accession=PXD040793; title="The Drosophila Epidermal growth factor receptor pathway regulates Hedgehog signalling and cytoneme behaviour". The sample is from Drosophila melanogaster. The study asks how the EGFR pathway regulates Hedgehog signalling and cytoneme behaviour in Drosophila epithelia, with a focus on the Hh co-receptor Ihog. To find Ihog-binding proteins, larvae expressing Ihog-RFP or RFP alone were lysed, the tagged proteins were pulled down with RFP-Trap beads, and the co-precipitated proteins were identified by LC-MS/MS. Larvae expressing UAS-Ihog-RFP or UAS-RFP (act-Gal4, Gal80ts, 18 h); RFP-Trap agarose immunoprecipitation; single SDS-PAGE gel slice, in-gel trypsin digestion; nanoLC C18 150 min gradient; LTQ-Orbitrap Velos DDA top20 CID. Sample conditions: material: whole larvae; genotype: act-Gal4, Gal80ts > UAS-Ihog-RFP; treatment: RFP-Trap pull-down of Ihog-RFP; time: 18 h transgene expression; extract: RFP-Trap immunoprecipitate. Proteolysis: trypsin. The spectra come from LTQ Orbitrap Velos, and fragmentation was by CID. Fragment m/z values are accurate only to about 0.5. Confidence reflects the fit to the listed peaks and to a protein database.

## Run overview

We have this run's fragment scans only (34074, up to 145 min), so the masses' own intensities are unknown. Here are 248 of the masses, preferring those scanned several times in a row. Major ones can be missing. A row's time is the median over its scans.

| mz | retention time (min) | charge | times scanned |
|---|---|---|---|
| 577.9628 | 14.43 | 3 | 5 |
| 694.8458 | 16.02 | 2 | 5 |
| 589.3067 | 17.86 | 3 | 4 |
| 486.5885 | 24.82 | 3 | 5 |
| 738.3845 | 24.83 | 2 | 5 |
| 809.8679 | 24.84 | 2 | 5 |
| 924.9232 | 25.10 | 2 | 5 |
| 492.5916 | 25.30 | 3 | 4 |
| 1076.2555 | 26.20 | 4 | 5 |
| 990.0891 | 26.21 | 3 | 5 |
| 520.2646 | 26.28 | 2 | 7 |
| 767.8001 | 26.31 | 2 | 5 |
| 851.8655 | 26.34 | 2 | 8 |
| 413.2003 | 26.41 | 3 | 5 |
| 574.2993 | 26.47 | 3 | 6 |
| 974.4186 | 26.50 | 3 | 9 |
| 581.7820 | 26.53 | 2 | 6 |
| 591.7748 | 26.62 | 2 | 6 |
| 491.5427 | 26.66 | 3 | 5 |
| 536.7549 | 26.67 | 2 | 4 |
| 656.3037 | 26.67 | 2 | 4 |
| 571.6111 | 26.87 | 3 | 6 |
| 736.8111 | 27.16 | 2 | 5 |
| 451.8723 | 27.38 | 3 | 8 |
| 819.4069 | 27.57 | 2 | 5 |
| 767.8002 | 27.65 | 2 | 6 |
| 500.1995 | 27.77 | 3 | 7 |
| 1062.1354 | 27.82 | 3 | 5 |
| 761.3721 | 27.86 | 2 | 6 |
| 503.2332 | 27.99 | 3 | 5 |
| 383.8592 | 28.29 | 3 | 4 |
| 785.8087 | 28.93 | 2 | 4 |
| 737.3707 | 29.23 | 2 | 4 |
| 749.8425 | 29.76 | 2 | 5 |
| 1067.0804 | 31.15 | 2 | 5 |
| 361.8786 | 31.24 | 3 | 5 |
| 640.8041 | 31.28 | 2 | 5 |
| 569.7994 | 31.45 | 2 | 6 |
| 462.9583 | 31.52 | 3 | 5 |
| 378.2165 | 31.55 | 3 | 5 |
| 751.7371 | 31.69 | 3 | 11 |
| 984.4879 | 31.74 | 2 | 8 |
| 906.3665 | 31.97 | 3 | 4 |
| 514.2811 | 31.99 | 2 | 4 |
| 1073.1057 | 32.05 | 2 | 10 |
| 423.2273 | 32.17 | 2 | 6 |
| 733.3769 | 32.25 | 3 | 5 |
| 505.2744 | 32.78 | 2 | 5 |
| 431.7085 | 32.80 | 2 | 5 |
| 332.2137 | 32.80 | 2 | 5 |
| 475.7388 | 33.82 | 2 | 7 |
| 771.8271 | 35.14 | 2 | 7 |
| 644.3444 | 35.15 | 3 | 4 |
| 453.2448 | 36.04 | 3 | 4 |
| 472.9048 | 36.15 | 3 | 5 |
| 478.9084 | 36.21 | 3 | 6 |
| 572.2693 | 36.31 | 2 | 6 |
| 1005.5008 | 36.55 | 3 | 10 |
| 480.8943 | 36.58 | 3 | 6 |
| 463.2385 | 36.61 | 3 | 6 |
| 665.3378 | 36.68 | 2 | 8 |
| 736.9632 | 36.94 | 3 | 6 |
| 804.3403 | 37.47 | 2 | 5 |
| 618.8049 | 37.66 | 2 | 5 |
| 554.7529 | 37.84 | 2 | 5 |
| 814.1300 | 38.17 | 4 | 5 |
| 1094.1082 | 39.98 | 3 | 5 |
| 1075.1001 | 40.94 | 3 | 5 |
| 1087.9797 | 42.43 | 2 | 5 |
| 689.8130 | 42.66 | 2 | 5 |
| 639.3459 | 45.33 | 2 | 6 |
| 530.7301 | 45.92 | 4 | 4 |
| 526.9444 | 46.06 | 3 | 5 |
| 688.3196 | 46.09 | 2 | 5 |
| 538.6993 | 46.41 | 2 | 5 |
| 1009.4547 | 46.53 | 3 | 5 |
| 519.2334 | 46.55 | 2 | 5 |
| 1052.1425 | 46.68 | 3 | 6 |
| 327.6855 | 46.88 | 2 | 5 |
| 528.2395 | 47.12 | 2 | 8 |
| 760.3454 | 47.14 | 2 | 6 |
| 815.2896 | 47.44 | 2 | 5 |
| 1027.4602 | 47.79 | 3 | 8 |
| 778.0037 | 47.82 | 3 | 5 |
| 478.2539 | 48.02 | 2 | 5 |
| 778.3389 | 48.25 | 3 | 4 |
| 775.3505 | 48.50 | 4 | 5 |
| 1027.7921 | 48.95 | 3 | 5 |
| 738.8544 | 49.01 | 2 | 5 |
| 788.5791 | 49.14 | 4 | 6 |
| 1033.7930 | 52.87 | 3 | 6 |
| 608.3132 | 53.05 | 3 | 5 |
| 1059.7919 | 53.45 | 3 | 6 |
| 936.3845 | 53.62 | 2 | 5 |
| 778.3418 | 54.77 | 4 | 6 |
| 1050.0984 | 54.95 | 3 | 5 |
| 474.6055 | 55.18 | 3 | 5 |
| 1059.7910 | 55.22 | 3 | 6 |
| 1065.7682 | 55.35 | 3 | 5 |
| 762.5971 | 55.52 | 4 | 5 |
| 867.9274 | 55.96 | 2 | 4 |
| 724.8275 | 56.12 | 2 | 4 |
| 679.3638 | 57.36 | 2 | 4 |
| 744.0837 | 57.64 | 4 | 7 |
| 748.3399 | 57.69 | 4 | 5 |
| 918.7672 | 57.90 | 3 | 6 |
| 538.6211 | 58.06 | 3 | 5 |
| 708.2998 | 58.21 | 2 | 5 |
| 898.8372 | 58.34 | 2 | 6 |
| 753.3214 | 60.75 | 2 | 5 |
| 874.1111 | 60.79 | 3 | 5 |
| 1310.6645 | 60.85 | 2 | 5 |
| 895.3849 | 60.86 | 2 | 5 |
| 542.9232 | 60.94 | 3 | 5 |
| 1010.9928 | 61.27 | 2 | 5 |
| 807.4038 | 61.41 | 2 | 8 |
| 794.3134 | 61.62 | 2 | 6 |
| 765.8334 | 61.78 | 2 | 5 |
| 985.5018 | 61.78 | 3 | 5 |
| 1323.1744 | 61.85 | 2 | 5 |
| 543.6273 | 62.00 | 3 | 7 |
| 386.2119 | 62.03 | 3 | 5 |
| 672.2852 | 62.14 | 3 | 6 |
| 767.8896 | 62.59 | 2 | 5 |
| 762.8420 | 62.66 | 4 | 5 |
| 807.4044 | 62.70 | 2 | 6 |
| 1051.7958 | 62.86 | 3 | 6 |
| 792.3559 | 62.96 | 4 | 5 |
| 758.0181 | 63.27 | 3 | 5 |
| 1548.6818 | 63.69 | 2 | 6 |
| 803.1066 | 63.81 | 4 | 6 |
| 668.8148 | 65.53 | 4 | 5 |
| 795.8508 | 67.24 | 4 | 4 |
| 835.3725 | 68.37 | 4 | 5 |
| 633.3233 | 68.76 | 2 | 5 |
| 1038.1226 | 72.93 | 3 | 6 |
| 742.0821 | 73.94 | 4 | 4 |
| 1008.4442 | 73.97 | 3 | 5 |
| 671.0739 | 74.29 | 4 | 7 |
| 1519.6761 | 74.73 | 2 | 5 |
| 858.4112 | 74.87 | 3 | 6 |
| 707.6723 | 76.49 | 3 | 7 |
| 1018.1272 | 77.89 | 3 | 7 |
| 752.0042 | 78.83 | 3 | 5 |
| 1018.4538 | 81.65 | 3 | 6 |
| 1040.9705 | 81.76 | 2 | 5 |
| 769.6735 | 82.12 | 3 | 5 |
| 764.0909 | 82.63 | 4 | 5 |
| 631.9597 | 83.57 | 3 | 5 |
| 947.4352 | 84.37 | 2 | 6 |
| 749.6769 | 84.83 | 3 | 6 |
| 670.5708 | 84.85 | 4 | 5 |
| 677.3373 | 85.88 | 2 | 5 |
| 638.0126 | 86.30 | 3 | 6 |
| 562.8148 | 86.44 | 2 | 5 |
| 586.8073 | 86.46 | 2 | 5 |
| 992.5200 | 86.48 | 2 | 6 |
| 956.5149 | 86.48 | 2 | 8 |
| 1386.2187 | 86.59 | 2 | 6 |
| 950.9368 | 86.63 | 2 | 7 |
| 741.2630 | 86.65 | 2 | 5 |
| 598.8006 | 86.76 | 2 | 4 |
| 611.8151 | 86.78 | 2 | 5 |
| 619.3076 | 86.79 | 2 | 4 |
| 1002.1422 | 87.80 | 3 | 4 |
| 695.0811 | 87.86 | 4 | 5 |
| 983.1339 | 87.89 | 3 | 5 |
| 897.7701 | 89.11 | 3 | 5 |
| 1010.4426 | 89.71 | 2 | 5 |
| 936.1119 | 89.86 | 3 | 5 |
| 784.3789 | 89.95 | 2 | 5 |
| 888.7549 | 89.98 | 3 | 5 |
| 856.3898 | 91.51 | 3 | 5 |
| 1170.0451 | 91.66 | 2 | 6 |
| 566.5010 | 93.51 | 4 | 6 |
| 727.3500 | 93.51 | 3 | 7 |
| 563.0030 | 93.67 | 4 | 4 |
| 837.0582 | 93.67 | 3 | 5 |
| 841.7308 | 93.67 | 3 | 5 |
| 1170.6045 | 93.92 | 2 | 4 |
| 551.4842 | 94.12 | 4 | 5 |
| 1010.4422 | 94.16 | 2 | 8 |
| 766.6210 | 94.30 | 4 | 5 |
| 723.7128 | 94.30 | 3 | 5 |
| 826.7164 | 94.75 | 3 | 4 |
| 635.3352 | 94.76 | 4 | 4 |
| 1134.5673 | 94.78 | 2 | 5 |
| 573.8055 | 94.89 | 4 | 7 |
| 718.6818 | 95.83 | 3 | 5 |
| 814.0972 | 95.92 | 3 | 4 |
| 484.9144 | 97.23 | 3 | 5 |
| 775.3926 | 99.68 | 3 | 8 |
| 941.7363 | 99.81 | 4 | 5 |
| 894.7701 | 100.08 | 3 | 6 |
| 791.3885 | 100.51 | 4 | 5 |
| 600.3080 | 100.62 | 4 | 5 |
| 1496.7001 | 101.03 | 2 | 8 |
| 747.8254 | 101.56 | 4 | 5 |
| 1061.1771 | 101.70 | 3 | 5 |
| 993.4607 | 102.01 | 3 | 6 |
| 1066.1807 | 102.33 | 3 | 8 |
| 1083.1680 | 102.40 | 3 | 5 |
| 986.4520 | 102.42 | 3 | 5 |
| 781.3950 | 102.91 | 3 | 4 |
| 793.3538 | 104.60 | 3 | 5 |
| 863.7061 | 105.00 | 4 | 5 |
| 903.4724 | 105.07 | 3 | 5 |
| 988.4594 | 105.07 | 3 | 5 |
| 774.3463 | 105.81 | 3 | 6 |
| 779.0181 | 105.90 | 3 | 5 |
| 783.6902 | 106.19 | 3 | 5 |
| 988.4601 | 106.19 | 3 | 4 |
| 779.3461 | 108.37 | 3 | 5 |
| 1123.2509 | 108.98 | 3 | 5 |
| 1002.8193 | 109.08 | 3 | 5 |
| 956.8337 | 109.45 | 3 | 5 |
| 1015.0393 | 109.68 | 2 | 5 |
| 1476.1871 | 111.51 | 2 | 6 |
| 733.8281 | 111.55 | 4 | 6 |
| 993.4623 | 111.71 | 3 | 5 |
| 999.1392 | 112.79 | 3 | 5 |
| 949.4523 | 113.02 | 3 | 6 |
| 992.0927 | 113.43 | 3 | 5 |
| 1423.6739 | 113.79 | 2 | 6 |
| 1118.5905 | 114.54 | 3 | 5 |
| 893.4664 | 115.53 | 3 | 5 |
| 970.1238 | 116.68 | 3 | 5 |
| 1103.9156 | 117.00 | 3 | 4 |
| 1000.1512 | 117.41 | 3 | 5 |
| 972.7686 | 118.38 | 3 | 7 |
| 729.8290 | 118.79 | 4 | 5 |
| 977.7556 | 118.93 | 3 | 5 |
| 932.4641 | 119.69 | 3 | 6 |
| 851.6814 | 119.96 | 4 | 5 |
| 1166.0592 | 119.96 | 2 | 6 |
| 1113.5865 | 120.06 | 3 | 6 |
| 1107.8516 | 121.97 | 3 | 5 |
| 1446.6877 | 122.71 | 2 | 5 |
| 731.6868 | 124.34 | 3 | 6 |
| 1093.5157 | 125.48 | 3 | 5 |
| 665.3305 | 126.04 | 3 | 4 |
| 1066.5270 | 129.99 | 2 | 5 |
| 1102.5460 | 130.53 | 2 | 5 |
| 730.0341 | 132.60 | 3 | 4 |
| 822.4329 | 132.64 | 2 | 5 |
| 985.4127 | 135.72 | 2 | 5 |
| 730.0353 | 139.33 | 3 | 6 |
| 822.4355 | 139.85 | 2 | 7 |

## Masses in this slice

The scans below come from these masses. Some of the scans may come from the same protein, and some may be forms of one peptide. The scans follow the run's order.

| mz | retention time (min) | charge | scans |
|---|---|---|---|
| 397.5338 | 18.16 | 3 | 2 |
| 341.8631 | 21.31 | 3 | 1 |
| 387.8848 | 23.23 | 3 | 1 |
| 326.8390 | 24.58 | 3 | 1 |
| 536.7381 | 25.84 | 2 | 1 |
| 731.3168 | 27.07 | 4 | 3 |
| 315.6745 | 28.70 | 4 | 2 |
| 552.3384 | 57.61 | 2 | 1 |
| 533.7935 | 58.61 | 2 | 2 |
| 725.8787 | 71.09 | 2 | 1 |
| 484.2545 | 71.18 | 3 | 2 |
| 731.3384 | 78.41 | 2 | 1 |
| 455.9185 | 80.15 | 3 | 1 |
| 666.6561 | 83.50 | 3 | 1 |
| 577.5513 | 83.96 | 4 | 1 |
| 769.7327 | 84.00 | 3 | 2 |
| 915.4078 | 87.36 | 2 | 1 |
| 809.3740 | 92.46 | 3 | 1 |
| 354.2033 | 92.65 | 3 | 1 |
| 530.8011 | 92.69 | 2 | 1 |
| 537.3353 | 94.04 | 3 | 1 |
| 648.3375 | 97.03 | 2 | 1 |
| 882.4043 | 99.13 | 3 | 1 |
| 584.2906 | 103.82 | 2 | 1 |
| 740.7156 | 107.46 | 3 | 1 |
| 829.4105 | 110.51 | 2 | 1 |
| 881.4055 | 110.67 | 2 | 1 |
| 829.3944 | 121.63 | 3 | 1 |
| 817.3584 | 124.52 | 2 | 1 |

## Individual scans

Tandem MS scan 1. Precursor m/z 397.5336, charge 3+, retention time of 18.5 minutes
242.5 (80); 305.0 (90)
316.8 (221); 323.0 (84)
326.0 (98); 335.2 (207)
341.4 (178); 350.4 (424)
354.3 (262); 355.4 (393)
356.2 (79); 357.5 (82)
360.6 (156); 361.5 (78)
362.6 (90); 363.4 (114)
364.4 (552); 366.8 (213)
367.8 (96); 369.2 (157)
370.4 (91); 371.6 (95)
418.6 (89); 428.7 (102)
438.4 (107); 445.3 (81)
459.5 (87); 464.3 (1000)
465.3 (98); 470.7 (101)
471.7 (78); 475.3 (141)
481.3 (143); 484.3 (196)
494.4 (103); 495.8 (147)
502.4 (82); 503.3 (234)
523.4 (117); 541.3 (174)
Peak identities:
335.2: y2
464.3: y3
354.3: y5²⁺
475.3: y7²⁺
355.4: b3
484.3: b4
364.4: b6²⁺
356.2: b3 13C
465.3: y3 13C
What it could be:
1. KLLEGE[+57.0215]EC[+57.0215]R, more likely than not
2. KLLE[+57.0215]GEEC[+57.0215]R, less likely

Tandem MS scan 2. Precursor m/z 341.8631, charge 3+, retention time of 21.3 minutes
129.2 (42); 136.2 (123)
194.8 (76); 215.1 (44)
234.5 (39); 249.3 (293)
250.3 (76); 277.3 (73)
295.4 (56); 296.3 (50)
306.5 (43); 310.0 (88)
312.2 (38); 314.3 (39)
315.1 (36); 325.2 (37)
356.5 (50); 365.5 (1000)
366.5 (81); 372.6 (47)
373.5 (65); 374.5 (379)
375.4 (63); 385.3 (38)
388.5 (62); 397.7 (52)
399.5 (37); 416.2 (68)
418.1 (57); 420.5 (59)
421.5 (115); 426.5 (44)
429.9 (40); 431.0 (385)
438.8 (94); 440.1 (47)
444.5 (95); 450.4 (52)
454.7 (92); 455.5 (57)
Peak identities:
374.5: y6²⁺
431.0: y7²⁺
249.3: a2
310.0: y5²⁺ or b5-H2O²⁺
136.2: immonium Y
What it could be:
1. YIETEIKK, highly likely

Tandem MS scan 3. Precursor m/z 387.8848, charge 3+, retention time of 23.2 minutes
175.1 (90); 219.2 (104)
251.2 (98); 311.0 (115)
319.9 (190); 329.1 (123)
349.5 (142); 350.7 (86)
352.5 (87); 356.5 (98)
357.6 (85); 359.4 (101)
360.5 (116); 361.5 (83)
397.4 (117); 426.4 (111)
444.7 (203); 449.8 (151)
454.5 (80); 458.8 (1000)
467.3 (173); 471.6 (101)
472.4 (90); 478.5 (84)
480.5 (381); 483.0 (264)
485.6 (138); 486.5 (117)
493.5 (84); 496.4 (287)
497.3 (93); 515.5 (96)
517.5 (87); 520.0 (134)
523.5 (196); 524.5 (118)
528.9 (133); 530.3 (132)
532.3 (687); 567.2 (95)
Peak identities:
397.4: y3
496.4: y4
480.5: y8²⁺
567.2: b5
175.1: a2
497.3: y4 13C
What it could be:
1. DSNHIVVLHK, almost certain

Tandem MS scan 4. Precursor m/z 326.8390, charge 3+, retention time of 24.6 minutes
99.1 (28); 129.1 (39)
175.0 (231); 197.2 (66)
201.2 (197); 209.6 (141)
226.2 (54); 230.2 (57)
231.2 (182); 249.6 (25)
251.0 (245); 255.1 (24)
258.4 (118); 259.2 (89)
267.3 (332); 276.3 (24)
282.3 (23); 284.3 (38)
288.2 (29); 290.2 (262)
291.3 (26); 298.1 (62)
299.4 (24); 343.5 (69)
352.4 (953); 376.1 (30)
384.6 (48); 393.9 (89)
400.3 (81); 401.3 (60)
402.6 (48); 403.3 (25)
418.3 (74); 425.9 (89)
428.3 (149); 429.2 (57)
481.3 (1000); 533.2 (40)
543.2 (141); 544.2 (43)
Peak identities:
175.0: y1
290.2: y2
418.3: y3
209.6: y3²⁺
533.2: y4
267.3: y4²⁺
352.4: y6²⁺
425.9: y7²⁺
276.3: b2
400.3: y3-H2O
428.3: b4-H2O
393.9: b7-H2O²⁺
429.2: b4-H2O 13C
What it could be:
1. QFGLDKDR, almost certain

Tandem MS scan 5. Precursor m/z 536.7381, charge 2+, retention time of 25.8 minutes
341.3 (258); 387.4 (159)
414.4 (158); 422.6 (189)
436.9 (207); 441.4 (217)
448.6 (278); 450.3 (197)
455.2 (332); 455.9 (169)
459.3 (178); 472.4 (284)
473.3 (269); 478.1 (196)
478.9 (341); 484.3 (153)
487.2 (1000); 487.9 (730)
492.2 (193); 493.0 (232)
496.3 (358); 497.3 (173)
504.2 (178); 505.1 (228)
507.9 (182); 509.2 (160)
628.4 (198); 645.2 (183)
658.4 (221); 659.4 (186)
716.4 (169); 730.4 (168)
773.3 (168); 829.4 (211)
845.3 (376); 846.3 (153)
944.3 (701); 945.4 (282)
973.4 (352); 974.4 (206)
Peak identities: nothing assigned
What it could be: unassigned

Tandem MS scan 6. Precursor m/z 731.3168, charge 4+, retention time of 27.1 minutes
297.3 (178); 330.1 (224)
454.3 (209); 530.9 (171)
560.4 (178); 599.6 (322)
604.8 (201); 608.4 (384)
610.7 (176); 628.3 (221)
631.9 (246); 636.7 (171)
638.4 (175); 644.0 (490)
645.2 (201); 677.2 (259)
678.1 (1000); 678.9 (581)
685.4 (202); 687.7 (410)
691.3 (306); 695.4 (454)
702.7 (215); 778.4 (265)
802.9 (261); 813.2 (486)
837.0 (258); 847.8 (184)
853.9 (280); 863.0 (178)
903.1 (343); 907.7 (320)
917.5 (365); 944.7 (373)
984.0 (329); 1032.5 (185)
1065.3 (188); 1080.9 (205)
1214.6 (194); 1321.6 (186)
Peak identities: nothing assigned
What it could be: no peptide assigned

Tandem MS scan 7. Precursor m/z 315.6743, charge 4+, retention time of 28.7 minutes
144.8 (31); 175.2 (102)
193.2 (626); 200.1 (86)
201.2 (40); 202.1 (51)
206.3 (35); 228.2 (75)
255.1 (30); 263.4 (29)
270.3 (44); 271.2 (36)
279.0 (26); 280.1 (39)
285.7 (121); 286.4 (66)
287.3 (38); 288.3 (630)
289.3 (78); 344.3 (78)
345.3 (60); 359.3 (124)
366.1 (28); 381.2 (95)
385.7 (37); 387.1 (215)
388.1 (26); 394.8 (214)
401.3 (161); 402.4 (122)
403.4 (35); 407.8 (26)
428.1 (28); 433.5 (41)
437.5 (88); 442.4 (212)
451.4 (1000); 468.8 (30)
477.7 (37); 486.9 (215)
Peak identities:
175.2: y1
288.3: y2
359.3: y3
451.4: b7²⁺
486.9: b8²⁺
442.4: b7-H2O²⁺
What it could be:
1. TQKEREEALR, more likely than not

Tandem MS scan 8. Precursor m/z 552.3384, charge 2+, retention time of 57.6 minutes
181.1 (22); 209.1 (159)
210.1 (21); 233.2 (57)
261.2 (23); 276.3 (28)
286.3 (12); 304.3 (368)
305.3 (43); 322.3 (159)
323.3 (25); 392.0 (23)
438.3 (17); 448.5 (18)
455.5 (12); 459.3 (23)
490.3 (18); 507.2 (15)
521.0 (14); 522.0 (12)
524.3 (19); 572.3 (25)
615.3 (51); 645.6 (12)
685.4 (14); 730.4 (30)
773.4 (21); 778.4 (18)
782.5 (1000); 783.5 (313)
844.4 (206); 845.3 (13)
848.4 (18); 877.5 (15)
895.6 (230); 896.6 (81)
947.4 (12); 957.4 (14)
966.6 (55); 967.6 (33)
Peak identities:
459.3: y4
572.3: y5
782.5: y7
392.0: y7²⁺
895.6: y8
966.6: y9
209.1: b2
322.3: b3
304.3: b3-H2O
181.1: a2
783.5: y7 13C
896.6: y8 13C
967.6: y9 13C
What it could be:
1. HAIPIIINGR, almost certain

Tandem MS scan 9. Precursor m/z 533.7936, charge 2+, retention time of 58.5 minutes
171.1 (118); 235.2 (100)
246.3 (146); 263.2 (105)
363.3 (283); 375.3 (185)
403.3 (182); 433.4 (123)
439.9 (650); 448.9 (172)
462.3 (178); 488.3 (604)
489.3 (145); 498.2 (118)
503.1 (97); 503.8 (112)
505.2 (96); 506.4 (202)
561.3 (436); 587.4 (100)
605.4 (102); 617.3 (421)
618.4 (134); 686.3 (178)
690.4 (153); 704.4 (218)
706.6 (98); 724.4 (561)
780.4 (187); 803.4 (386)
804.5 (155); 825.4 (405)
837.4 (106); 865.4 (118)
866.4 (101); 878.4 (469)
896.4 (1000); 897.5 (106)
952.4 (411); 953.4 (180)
Peak identities:
363.3: y3
462.3: y4
561.3: y5
724.4: y6
825.4: y7
896.4: y8
448.9: y8²⁺
505.2: y9²⁺
171.1: b2
506.4: b5
605.4: b6
704.4: b7
439.9: y8-H2O²⁺
488.3: b5-H2O
587.4: b6-H2O
489.3: b5-H2O 13C
897.5: y8 13C
What it could be:
1. GIATYVVSEK, almost certain

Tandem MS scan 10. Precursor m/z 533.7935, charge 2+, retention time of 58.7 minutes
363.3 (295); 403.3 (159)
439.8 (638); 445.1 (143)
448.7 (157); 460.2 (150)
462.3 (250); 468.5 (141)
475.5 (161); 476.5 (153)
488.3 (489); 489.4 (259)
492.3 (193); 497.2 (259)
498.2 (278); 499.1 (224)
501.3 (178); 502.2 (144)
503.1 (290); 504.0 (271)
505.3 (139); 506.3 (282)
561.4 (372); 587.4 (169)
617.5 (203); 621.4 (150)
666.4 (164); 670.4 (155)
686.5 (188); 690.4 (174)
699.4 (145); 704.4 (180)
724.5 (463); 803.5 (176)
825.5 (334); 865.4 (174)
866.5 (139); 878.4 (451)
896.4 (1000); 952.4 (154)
The same precursor as scan 9 and at about the same time. The peaks in common include scan 9's b7, y3, y4, y5, y6, y7, y8 and y9²⁺.
Peak identities:
363.3: y3
462.3: y4
561.4: y5
724.5: y6
825.5: y7
896.4: y8
505.3: y9²⁺
506.3: b5
704.4: b7
439.8: y8-H2O²⁺
488.3: b5-H2O
587.4: b6-H2O
686.5: b7-H2O
What it could be:
1. GIATYVVSEK, almost certain

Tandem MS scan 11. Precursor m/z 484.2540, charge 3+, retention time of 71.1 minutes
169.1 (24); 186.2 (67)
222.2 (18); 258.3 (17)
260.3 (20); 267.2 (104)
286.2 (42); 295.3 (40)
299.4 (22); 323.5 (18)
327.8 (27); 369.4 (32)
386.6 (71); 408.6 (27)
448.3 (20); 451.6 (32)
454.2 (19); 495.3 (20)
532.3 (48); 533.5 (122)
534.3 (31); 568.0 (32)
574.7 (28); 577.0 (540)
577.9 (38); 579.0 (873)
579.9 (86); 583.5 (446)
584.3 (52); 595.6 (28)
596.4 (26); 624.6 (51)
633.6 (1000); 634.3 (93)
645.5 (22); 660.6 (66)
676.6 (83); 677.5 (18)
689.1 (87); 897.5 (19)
Peak identities:
369.4: y3
532.3: y4
645.5: y5
533.5: y9²⁺
577.0: y10²⁺
633.6: y11²⁺
186.2: b2
299.4: b3
295.3: y2-NH3
568.0: y10-H2O²⁺
624.6: y11-H2O²⁺
169.1: b2-NH3
451.6: b9-H2O²⁺
What it could be:
1. GQLSSGYILYGHR, almost certain

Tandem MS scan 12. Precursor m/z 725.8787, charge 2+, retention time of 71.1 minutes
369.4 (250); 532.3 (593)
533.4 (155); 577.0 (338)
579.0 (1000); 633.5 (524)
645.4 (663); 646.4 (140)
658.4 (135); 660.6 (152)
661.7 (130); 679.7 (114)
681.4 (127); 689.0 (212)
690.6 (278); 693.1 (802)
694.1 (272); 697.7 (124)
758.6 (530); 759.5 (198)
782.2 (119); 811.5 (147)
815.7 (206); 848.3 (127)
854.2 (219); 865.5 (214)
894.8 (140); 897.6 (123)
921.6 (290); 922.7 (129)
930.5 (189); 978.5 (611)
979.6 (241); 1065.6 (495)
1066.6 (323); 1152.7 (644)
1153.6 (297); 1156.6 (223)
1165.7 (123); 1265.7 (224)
The same neutral mass as scan 11, at another charge and at about the same time. Recurring here: that scan's y3, y4, y5, y10²⁺ and y11²⁺.
Peak identities:
369.4: y3
532.3: y4
645.4: y5
758.6: y6
921.6: y7
978.5: y8
1065.6: y9
1152.7: y10
577.0: y10²⁺
1265.7: y11
633.5: y11²⁺
697.7: y12²⁺
693.1: b7
533.4: y4 13C
646.4: y5 13C
694.1: b7 13C
759.5: y6 13C
922.7: y7 13C
979.6: y8 13C
1066.6: y9 13C
1153.6: y10 13C
What it could be:
1. GQLSSGYILYGHR, almost certain

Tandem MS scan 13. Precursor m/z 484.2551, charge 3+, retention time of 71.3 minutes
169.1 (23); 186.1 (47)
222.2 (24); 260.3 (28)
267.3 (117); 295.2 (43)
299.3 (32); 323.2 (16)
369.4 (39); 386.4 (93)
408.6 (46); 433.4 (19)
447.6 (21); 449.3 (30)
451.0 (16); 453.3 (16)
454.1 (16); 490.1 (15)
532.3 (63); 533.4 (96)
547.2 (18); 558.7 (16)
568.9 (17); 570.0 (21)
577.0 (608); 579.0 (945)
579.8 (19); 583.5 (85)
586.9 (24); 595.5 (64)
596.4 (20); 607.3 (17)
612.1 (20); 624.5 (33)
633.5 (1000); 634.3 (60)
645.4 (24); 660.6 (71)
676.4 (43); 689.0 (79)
Same neutral mass as scan 12, in a different charge state and at about the same time. Shared peaks include scan 12's y4, y5, y10²⁺ and y11²⁺.
Peak identities:
532.3: y4
645.4: y5
533.4: y9²⁺
577.0: y10²⁺
633.5: y11²⁺
186.1: b2
299.3: b3
386.4: b4
295.2: y2-NH3
169.1: b2-NH3
What it could be:
1. GQLSSGYILYGHR, almost certain

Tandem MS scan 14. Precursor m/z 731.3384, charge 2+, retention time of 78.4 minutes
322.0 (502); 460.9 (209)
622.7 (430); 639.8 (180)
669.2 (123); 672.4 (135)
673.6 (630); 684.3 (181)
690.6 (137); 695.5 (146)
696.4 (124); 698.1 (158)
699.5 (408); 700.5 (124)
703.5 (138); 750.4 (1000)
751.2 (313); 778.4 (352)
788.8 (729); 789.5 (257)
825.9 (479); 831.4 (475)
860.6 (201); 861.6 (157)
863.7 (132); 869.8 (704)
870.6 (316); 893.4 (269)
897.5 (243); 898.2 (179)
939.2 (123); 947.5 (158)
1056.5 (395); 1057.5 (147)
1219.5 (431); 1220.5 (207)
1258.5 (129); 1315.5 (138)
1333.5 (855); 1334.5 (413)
Peak identities:
778.4: y6
893.4: y7
1056.5: y8
1219.5: y9
1333.5: y10
684.3: b5
831.4: b6
1258.5: b9
1315.5: b10
1057.5: y8 13C
1220.5: y9 13C
1334.5: y10 13C
What it could be:
1. KNYYDFYTYGK, almost certain

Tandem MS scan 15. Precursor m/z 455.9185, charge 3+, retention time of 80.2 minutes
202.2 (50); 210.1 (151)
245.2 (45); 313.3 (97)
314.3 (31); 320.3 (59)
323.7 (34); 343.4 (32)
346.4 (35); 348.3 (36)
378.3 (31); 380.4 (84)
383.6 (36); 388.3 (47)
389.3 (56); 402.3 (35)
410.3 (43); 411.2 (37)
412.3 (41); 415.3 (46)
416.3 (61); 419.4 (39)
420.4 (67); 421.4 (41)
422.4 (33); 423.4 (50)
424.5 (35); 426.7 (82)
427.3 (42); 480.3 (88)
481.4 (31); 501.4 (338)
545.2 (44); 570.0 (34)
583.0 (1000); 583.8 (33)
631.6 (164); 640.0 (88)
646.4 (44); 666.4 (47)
Peak identities:
416.3: y3
646.4: y5
323.7: y5²⁺
380.4: y6²⁺
501.4: y8²⁺
583.0: y9²⁺
640.0: y10²⁺
202.2: b2
What it could be:
1. SNYLELTELRK, almost certain

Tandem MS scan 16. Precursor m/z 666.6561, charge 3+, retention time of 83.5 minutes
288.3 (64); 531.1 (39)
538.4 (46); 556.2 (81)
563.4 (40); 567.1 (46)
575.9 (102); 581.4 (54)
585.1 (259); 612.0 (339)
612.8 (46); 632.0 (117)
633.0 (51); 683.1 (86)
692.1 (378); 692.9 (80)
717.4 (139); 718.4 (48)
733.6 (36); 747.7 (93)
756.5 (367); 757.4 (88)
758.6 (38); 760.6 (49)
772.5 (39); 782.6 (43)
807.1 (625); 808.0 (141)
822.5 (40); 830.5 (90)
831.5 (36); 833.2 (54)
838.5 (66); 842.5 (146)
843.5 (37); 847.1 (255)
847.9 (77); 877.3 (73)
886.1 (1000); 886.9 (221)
Peak identities:
288.3: y2
531.1: y4
717.4: y5
830.5: y6
563.4: y9²⁺
612.0: y10²⁺
692.1: y11²⁺
756.5: y12²⁺
807.1: y13²⁺
842.5: y14²⁺
886.1: y15²⁺
683.1: y11-H2O²⁺
575.9: b11-H2O²⁺
847.1: b15-H2O²⁺
585.1: b11²⁺ or y15-H2O³⁺
718.4: y5 13C
831.5: y6 13C
What it could be:
1. QVSATEC[+57.0215]PGTHIWNEIR, almost certain

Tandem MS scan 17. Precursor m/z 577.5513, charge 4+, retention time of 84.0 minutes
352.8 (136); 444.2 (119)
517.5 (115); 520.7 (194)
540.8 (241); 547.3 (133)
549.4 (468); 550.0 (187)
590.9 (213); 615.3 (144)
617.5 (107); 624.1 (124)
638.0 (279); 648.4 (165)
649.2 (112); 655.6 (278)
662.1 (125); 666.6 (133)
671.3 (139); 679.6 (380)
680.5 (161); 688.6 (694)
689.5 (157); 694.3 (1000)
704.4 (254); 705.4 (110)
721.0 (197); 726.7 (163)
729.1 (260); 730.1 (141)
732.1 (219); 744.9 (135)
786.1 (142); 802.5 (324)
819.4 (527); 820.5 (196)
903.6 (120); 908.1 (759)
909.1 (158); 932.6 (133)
Peak identities:
617.5: y5
704.4: y6
352.8: y6²⁺
819.4: y7
932.6: y8
517.5: y9²⁺
590.9: y10²⁺
655.6: y11²⁺
729.1: y12²⁺
786.1: y13²⁺
908.1: y15²⁺
694.3: y17³⁺
638.0: b10²⁺
688.6: b11²⁺
744.9: b12²⁺
802.5: b13²⁺
903.6: b15²⁺
679.6: b11-H2O²⁺
705.4: y6 13C
820.5: y7 13C
What it could be:
1. LNHKPFNFEFTIDSDKVQK, almost certain

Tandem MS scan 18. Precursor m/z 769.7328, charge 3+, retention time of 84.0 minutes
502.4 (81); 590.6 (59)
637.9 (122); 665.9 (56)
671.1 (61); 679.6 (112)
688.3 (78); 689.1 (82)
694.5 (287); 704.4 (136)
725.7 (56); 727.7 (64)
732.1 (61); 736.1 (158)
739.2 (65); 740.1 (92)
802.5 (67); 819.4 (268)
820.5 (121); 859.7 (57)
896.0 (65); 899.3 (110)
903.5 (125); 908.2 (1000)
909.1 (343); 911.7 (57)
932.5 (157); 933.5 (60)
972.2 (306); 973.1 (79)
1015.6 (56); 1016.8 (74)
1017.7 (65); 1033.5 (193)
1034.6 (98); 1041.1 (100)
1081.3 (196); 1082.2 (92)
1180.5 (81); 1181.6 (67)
Same neutral mass as scan 17, in a different charge state and at about the same time. Shared peaks include that scan's b10²⁺, b15²⁺, y6, y7, y8 and y15²⁺.
Peak identities:
502.4: y4
704.4: y6
819.4: y7
932.5: y8
1033.5: y9
859.7: y14²⁺
908.2: y15²⁺
972.2: y16²⁺
732.1: y18³⁺
637.9: b10²⁺
903.5: b15²⁺
1081.3: b18²⁺
1015.6: y9-H2O
736.1: b12-H2O²⁺
820.5: y7 13C
933.5: y8 13C
1034.6: y9 13C
What it could be:
1. LNHKPFNFEFTIDSDKVQK, almost certain

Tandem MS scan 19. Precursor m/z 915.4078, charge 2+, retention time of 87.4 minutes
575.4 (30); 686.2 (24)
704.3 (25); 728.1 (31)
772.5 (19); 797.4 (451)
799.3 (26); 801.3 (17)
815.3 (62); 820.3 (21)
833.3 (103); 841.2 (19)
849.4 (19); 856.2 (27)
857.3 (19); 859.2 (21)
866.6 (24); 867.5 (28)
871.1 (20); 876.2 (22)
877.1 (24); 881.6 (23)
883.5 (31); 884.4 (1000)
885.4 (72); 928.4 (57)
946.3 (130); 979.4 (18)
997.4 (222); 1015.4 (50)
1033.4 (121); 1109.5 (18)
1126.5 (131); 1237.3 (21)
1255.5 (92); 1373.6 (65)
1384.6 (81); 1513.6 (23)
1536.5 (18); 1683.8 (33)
Peak identities:
797.4: y6
884.4: y7
997.4: y8
1126.5: y9
1255.5: y10
1384.6: y11
1513.6: y12
575.4: b6
704.3: b7
833.3: b8
946.3: b9
1033.4: b10
1373.6: b13
1536.5: b14
1683.8: b15
867.5: y7-NH3
979.4: y8-H2O
1109.5: y9-NH3
686.2: b7-H2O
815.3: b8-H2O
928.4: b9-H2O
1015.4: b10-H2O
885.4: y7 13C
What it could be:
1. SSAAEEEEISPNEYFK, almost certain

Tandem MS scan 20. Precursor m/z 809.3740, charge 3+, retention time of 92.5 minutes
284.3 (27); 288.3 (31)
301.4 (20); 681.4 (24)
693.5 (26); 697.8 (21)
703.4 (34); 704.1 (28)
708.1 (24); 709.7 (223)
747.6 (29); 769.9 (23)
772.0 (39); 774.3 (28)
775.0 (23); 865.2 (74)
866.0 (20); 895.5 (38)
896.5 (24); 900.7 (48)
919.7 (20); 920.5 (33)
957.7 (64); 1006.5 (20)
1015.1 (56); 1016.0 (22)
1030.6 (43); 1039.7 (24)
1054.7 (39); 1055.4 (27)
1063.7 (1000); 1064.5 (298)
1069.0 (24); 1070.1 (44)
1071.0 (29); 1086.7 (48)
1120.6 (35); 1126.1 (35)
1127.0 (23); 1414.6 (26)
Peak identities:
288.3: y2
895.5: y7
1414.6: y11
708.1: y11²⁺
772.0: y12²⁺
865.2: y14²⁺
900.7: y15²⁺
957.7: y16²⁺
1015.1: y17²⁺
1063.7: y18²⁺
709.7: y18³⁺
1120.6: y19²⁺
301.4: b2
1070.1: b18²⁺
1054.7: y18-H2O²⁺
681.4: b6-NH3
693.5: b12-H2O²⁺
896.5: y7 13C
What it could be:
1. WNPDNAGEKPYMQTYEVDLR, almost certain

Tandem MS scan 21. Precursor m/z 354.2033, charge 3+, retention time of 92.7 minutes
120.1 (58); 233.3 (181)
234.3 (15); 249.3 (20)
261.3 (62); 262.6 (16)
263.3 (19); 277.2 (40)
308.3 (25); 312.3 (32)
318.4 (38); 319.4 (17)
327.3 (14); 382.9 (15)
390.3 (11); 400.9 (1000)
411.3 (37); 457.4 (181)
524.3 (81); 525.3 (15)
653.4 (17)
Peak identities:
312.3: y2
411.3: y3
524.3: y4
400.9: y6²⁺
457.4: y7²⁺
261.3: b2
318.4: y5-H2O²⁺
233.3: a2
525.3: y4 13C
What it could be:
1. FLFEIVHR, almost certain

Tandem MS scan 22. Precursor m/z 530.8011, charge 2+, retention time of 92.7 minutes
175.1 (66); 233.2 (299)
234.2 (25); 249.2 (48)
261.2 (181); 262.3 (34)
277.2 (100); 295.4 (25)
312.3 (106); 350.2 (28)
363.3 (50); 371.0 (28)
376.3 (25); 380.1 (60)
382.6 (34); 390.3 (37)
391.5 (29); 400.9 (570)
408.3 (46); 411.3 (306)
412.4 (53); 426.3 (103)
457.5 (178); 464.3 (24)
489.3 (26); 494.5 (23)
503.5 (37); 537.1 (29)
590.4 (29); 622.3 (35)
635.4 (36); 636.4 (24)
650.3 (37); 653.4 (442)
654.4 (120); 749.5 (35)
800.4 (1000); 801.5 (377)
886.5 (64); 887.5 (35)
The same neutral mass as scan 21, in a different charge state and at about the same time. The peaks in common include that scan's b2, y2, y3, y6²⁺ and y7²⁺.
Peak identities:
175.1: y1
312.3: y2
411.3: y3
653.4: y5
800.4: y6
400.9: y6²⁺
457.5: y7²⁺
261.2: b2
408.3: b3
650.3: b5
749.5: b6
886.5: b7
635.4: y5-H2O
390.3: b3-H2O
233.2: a2
412.4: y3 13C
654.4: y5 13C
801.5: y6 13C
887.5: b7 13C
What it could be:
1. FLFEIVHR, almost certain

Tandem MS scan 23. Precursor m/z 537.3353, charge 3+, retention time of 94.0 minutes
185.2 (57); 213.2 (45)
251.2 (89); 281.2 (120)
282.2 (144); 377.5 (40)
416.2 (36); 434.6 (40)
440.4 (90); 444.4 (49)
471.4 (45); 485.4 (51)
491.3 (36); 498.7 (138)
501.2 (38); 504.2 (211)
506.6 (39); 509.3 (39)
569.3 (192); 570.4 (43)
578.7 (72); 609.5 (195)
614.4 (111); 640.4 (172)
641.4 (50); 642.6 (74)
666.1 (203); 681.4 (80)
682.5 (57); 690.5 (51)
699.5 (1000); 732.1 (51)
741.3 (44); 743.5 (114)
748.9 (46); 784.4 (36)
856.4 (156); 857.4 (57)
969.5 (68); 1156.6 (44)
Peak identities:
444.4: y4
614.4: y6
743.5: y7
1156.6: y12
578.7: y12²⁺
699.5: y14²⁺
748.9: y15²⁺
213.2: b2
434.6: b9²⁺
498.7: b10²⁺
690.5: y14-H2O²⁺
185.2: a2
What it could be:
1. LVLKPGSTAEVAAILK, almost certain

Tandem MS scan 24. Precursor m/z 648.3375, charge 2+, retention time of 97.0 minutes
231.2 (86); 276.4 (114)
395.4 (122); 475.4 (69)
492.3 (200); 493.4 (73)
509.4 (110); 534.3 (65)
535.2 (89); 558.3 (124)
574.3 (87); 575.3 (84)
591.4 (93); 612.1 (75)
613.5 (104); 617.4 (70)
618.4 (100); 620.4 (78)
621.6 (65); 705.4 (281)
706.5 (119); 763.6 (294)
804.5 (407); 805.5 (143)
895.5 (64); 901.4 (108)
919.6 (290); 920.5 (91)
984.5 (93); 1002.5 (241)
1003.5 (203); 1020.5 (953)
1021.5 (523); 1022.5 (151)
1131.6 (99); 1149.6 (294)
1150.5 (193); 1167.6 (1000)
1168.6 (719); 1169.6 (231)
Peak identities:
395.4: y3
558.3: y4
705.4: y5
804.5: y6
919.6: y7
1020.5: y8
1167.6: y9
492.3: b4
591.4: b5
901.4: b7
1002.5: b8
1149.6: b9
475.4: b4-NH3
574.3: b5-NH3
984.5: b8-H2O
1131.6: b9-H2O
493.4: b4 13C
706.5: y5 13C
805.5: y6 13C
920.5: y7 13C
1021.5: y8 13C
1168.6: y9 13C
What it could be:
1. KFTDVFYTFK, almost certain

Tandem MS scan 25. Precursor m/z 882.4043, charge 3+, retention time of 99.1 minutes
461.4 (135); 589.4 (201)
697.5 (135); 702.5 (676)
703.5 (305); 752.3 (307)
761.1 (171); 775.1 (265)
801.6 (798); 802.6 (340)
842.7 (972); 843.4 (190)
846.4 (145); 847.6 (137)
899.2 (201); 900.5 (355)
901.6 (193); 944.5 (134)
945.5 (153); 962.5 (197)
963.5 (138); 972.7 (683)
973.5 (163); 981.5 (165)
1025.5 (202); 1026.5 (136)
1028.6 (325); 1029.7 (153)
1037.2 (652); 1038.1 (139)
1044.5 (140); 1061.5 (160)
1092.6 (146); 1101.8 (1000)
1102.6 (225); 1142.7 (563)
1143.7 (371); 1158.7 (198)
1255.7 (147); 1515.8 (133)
Peak identities:
761.1: y13²⁺
842.7: y14²⁺
899.2: y15²⁺
972.7: y16²⁺
1037.2: y17²⁺
1101.8: y18²⁺
801.6: y20³⁺
702.5: b7
962.5: b9
1092.6: y18-H2O²⁺
944.5: b9-H2O
981.5: y9 or b17²⁺
703.5: b7 13C
963.5: b9 13C
What it could be:
1. GADSLEEFLYQC[+57.0215]NHPVTSIHGDR, highly likely

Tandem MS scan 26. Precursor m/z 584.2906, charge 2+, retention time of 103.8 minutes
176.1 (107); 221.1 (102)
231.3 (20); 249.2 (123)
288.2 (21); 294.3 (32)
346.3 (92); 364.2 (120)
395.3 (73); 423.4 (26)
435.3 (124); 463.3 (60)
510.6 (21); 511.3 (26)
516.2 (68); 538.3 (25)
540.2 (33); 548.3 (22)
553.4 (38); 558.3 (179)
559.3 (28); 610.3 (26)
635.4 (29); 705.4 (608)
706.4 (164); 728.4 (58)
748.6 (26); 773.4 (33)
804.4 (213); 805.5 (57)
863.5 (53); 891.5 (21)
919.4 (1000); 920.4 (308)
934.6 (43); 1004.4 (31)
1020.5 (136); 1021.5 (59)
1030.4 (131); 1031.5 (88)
Relative to scan 24, the neutral mass is about 128.09 Da lighter. Recurring here: that scan's y3, y4, y5, y6, y7 and y8. Shifted by that mass: scan 24's b4 to 364.2 (b3 here), b5 to 463.3 (b4 here), b7 to 773.4 (b6 here), b9 to 1021.5 (b8 here).
Peak identities:
294.3: y2
395.3: y3
558.3: y4
705.4: y5
804.4: y6
919.4: y7
1020.5: y8
249.2: b2
364.2: b3
463.3: b4
610.3: b5
773.4: b6
1021.5: b8
540.2: y4-H2O
231.3: b2-H2O
346.3: b3-H2O
221.1: a2
435.3: a4
559.3: y4 13C
706.4: y5 13C
805.5: y6 13C
920.4: y7 13C
What it could be:
1. FTDVFYTFK, almost certain

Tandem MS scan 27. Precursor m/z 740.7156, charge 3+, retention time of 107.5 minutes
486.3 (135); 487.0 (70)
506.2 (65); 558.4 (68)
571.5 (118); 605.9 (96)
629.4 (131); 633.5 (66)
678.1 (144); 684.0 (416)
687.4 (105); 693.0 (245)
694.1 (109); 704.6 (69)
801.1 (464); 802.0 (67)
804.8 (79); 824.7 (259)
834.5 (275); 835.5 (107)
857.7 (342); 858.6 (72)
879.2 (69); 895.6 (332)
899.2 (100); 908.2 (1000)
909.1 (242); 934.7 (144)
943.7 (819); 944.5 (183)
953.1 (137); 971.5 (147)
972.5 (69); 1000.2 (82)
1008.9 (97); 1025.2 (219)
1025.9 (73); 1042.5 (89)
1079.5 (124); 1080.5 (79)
Peak identities:
558.4: y5
687.4: y6
834.5: y7
971.5: y8
486.3: y8²⁺
1042.5: y9
571.5: y10²⁺
693.0: y12²⁺
801.1: y14²⁺
857.7: y15²⁺
908.2: y16²⁺
605.9: y16³⁺
943.7: y17²⁺
1025.2: y18²⁺
684.0: y18³⁺
1079.5: b10
1008.9: b18²⁺
899.2: y16-H2O²⁺
934.7: y17-H2O²⁺
1000.2: b18-H2O²⁺
835.5: y7 13C
972.5: y8 13C
1080.5: b10 13C
What it could be:
1. GNYATLTDKDVAHFEQLLGK, almost certain

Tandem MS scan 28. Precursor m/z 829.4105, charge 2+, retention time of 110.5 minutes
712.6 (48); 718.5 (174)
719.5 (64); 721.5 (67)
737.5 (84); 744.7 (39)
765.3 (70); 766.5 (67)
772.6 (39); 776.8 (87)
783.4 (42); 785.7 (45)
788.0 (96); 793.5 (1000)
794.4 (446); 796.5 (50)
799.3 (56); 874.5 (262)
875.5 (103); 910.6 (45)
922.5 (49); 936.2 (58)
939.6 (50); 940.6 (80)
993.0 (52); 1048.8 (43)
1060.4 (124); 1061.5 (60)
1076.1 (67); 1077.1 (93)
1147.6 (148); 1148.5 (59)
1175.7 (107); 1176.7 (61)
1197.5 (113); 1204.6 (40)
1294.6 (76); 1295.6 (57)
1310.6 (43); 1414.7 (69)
Peak identities:
718.5: y6
874.5: y8
1060.4: y9
1147.6: y10
1294.6: y11
721.5: y12²⁺
783.4: b6
939.6: b8
799.3: y7-H2O
765.3: b6-H2O
922.5: b8-NH3
719.5: y6 13C
875.5: y8 13C
1061.5: y9 13C
1148.5: y10 13C
1295.6: y11 13C
What it could be:
1. NTFFSWGVNQTSLR picked at isotope +1, highly likely

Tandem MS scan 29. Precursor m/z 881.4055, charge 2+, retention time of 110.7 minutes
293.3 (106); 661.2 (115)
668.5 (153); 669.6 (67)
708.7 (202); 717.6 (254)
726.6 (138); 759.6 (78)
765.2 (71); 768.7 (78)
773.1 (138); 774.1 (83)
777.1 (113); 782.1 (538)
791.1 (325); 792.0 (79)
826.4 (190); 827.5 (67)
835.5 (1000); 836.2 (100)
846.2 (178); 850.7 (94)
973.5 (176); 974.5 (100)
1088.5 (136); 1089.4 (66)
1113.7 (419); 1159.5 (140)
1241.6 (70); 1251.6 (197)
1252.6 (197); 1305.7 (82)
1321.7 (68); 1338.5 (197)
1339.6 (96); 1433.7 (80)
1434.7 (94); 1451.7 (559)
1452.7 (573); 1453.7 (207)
Peak identities:
1241.6: y10
668.5: b5
826.4: b7
973.5: b8
1088.5: b9
1251.6: b10
1338.5: b11
1451.7: b12
726.6: b12²⁺
791.1: b13²⁺
1452.7: y12-H2O
1321.7: b11-NH3
1433.7: b12-H2O
1434.7: b12-NH3
782.1: b13-H2O²⁺
669.6: b5 13C
827.5: b7 13C
974.5: b8 13C
1089.4: b9 13C
1339.6: b11 13C
What it could be:
1. KYTQFGTFDYSIEY, almost certain

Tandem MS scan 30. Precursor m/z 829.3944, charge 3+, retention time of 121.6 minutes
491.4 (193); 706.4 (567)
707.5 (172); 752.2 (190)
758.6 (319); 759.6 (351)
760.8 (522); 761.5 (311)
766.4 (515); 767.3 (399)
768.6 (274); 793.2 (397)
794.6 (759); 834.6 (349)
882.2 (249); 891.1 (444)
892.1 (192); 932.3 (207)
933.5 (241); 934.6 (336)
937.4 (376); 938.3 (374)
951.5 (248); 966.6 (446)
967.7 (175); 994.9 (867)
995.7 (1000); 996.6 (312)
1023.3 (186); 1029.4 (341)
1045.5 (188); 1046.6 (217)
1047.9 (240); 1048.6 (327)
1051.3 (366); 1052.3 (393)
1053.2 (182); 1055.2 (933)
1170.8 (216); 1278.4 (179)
Peak identities:
491.4: y4
706.4: y6
966.6: y8
768.6: y13²⁺
951.5: b9
1048.6: b10
760.8: b14²⁺
834.6: b15²⁺
891.1: b16²⁺
934.6: b17²⁺
1055.2: b19²⁺
1170.8: b21²⁺
752.2: b14-H2O²⁺
882.2: b16-H2O²⁺
933.5: b9-H2O or y16-H2O²⁺
707.5: y6 13C
967.7: y8 13C
What it could be:
1. FPAADTFNSPETNQFLSQLC[+57.0215]AK, highly likely

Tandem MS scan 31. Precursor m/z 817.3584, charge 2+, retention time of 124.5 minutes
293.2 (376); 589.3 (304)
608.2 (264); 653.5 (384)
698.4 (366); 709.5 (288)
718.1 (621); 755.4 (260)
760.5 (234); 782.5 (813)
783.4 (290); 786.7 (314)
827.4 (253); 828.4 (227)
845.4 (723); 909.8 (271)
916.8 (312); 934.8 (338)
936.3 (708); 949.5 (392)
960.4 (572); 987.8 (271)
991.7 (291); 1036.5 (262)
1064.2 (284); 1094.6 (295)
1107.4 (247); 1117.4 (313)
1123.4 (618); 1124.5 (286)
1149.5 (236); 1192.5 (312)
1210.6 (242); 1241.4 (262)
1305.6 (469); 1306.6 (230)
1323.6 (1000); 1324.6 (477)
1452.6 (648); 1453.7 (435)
Compared with scan 29, this peptide measures about 128.09 Da lighter. Recurring here: scan 29's y10. Moved by the same mass: scan 29's b7 to 698.4 (b6 here), b8 to 845.4 (b7 here), b9 to 960.4 (b8 here), b10 to 1123.4 (b9 here), b11 to 1210.6 (b10 here).
Peak identities:
936.3: y7
1094.6: y9
1241.4: y10
698.4: b6
845.4: b7
960.4: b8
1123.4: b9
1210.6: b10
1323.6: b11
1452.6: b12
827.4: b7-H2O
1192.5: b10-H2O
1305.6: b11-H2O
1124.5: b9 13C
1324.6: b11 13C
1453.7: b12 13C
What it could be:
1. YTQFGTFDYSIEY, almost certain

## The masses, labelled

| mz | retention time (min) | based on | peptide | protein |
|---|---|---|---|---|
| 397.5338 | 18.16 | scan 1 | KLLEGE[+57.0215]EC[+57.0215]R (site uncertain) | KRT2 of Homo sapiens (or a close relative), a contaminant |
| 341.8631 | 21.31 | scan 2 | YIETEIKK | Vha100-2 |
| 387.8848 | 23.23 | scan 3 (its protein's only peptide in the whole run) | DSNHIVVLHK | whd (rests on one peptide) |
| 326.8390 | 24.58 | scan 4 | QFGLDKDR | Lsp1gamma |
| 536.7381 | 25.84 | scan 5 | unknown | - |
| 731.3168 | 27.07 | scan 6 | unknown | - |
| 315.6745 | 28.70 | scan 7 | TQKEREEALR (uncertain) | bel, if the peptide is right |
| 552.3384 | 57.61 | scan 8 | HAIPIIINGR | bel |
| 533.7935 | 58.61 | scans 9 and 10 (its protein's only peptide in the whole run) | GIATYVVSEK | Aminopeptidase (Q8SWX4) (rests on one peptide) |
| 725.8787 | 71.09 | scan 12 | GQLSSGYILYGHR | PGRP-SC1a |
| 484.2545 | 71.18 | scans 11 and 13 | GQLSSGYILYGHR | PGRP-SC1a |
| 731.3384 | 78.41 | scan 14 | KNYYDFYTYGK | Lsp1gamma |
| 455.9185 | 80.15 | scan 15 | SNYLELTELRK | Vha100-2 |
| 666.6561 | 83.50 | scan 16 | QVSATEC[+57.0215]PGTHIWNEIR | PGRP-SC1a |
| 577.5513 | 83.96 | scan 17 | LNHKPFNFEFTIDSDKVQK | Lsp1gamma |
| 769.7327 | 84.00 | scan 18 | LNHKPFNFEFTIDSDKVQK | Lsp1gamma |
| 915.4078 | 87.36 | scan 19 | SSAAEEEEISPNEYFK | Aats-lys-RC |
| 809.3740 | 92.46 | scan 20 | WNPDNAGEKPYMQTYEVDLR | SdhB |
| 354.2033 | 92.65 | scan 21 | FLFEIVHR | Lsp1gamma |
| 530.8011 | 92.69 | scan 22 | FLFEIVHR | Lsp1gamma |
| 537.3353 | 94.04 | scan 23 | LVLKPGSTAEVAAILK | D-2-hydroxyglutarate dehydrogenase, mitochondrial (A0A0F6QCQ6) |
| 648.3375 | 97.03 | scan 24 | KFTDVFYTFK | Lsp1gamma |
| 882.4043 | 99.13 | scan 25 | GADSLEEFLYQC[+57.0215]NHPVTSIHGDR | bel |
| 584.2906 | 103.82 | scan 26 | FTDVFYTFK | Lsp1gamma |
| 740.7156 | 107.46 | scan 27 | GNYATLTDKDVAHFEQLLGK | D-2-hydroxyglutarate dehydrogenase, mitochondrial (A0A0F6QCQ6) |
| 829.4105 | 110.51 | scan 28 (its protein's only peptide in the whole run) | NTFFSWGVNQTSLR picked at isotope +1 | whd (rests on one peptide) |
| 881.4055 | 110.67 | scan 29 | KYTQFGTFDYSIEY | Lsp1gamma |
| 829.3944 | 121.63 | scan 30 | FPAADTFNSPETNQFLSQLC[+57.0215]AK | Aats-lys-RC |
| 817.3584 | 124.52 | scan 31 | YTQFGTFDYSIEY | Lsp1gamma |

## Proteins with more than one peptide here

- Scans 2 and 15: 2 peptides of V-type proton ATPase subunit a (Vha100-2, Q9VE75). These scans cover residues 67-74 and 121-131 of its 834 residues.
- Scans 3 and 28: 2 peptides of carnitine O-palmitoyltransferase (whd, Q9V3K9). These scans cover residues 329-338 and 395-408 of its 782 residues.
- Scans 4, 14, 17, 18, 21, 22, 24, 26, 29 and 31: 8 peptides of Larval serum protein 1 gamma chain (Lsp1gamma, P11997). These scans cover residues 37-44, 309-316, 373-383, 485-494, 559-577 and 759-772 of its 772 residues.
- Scans 8 and 25: 2 peptides of ATP-dependent RNA helicase bel (bel, Q9VHP0). These scans cover residues 324-333 and 571-593 of its 798 residues. Scan 7 may belong here too.
- Scans 11, 12, 13 and 16: 2 peptides of Peptidoglycan-recognition protein SC1a (PGRP-SC1a, C0HK98). These scans cover residues 149-178 of its 185 residues.
- Scans 19 and 30: 2 peptides of Lysine--tRNA ligase (Aats-lys-RC, G7H7Z0). These scans cover residues 77-92 and 424-445 of its 607 residues.
- Scans 23 and 27: 2 peptides of D-2-hydroxyglutarate dehydrogenase, mitochondrial (CG3835, A0A0F6QCQ6). These scans cover residues 72-91 and 116-131 of its 533 residues.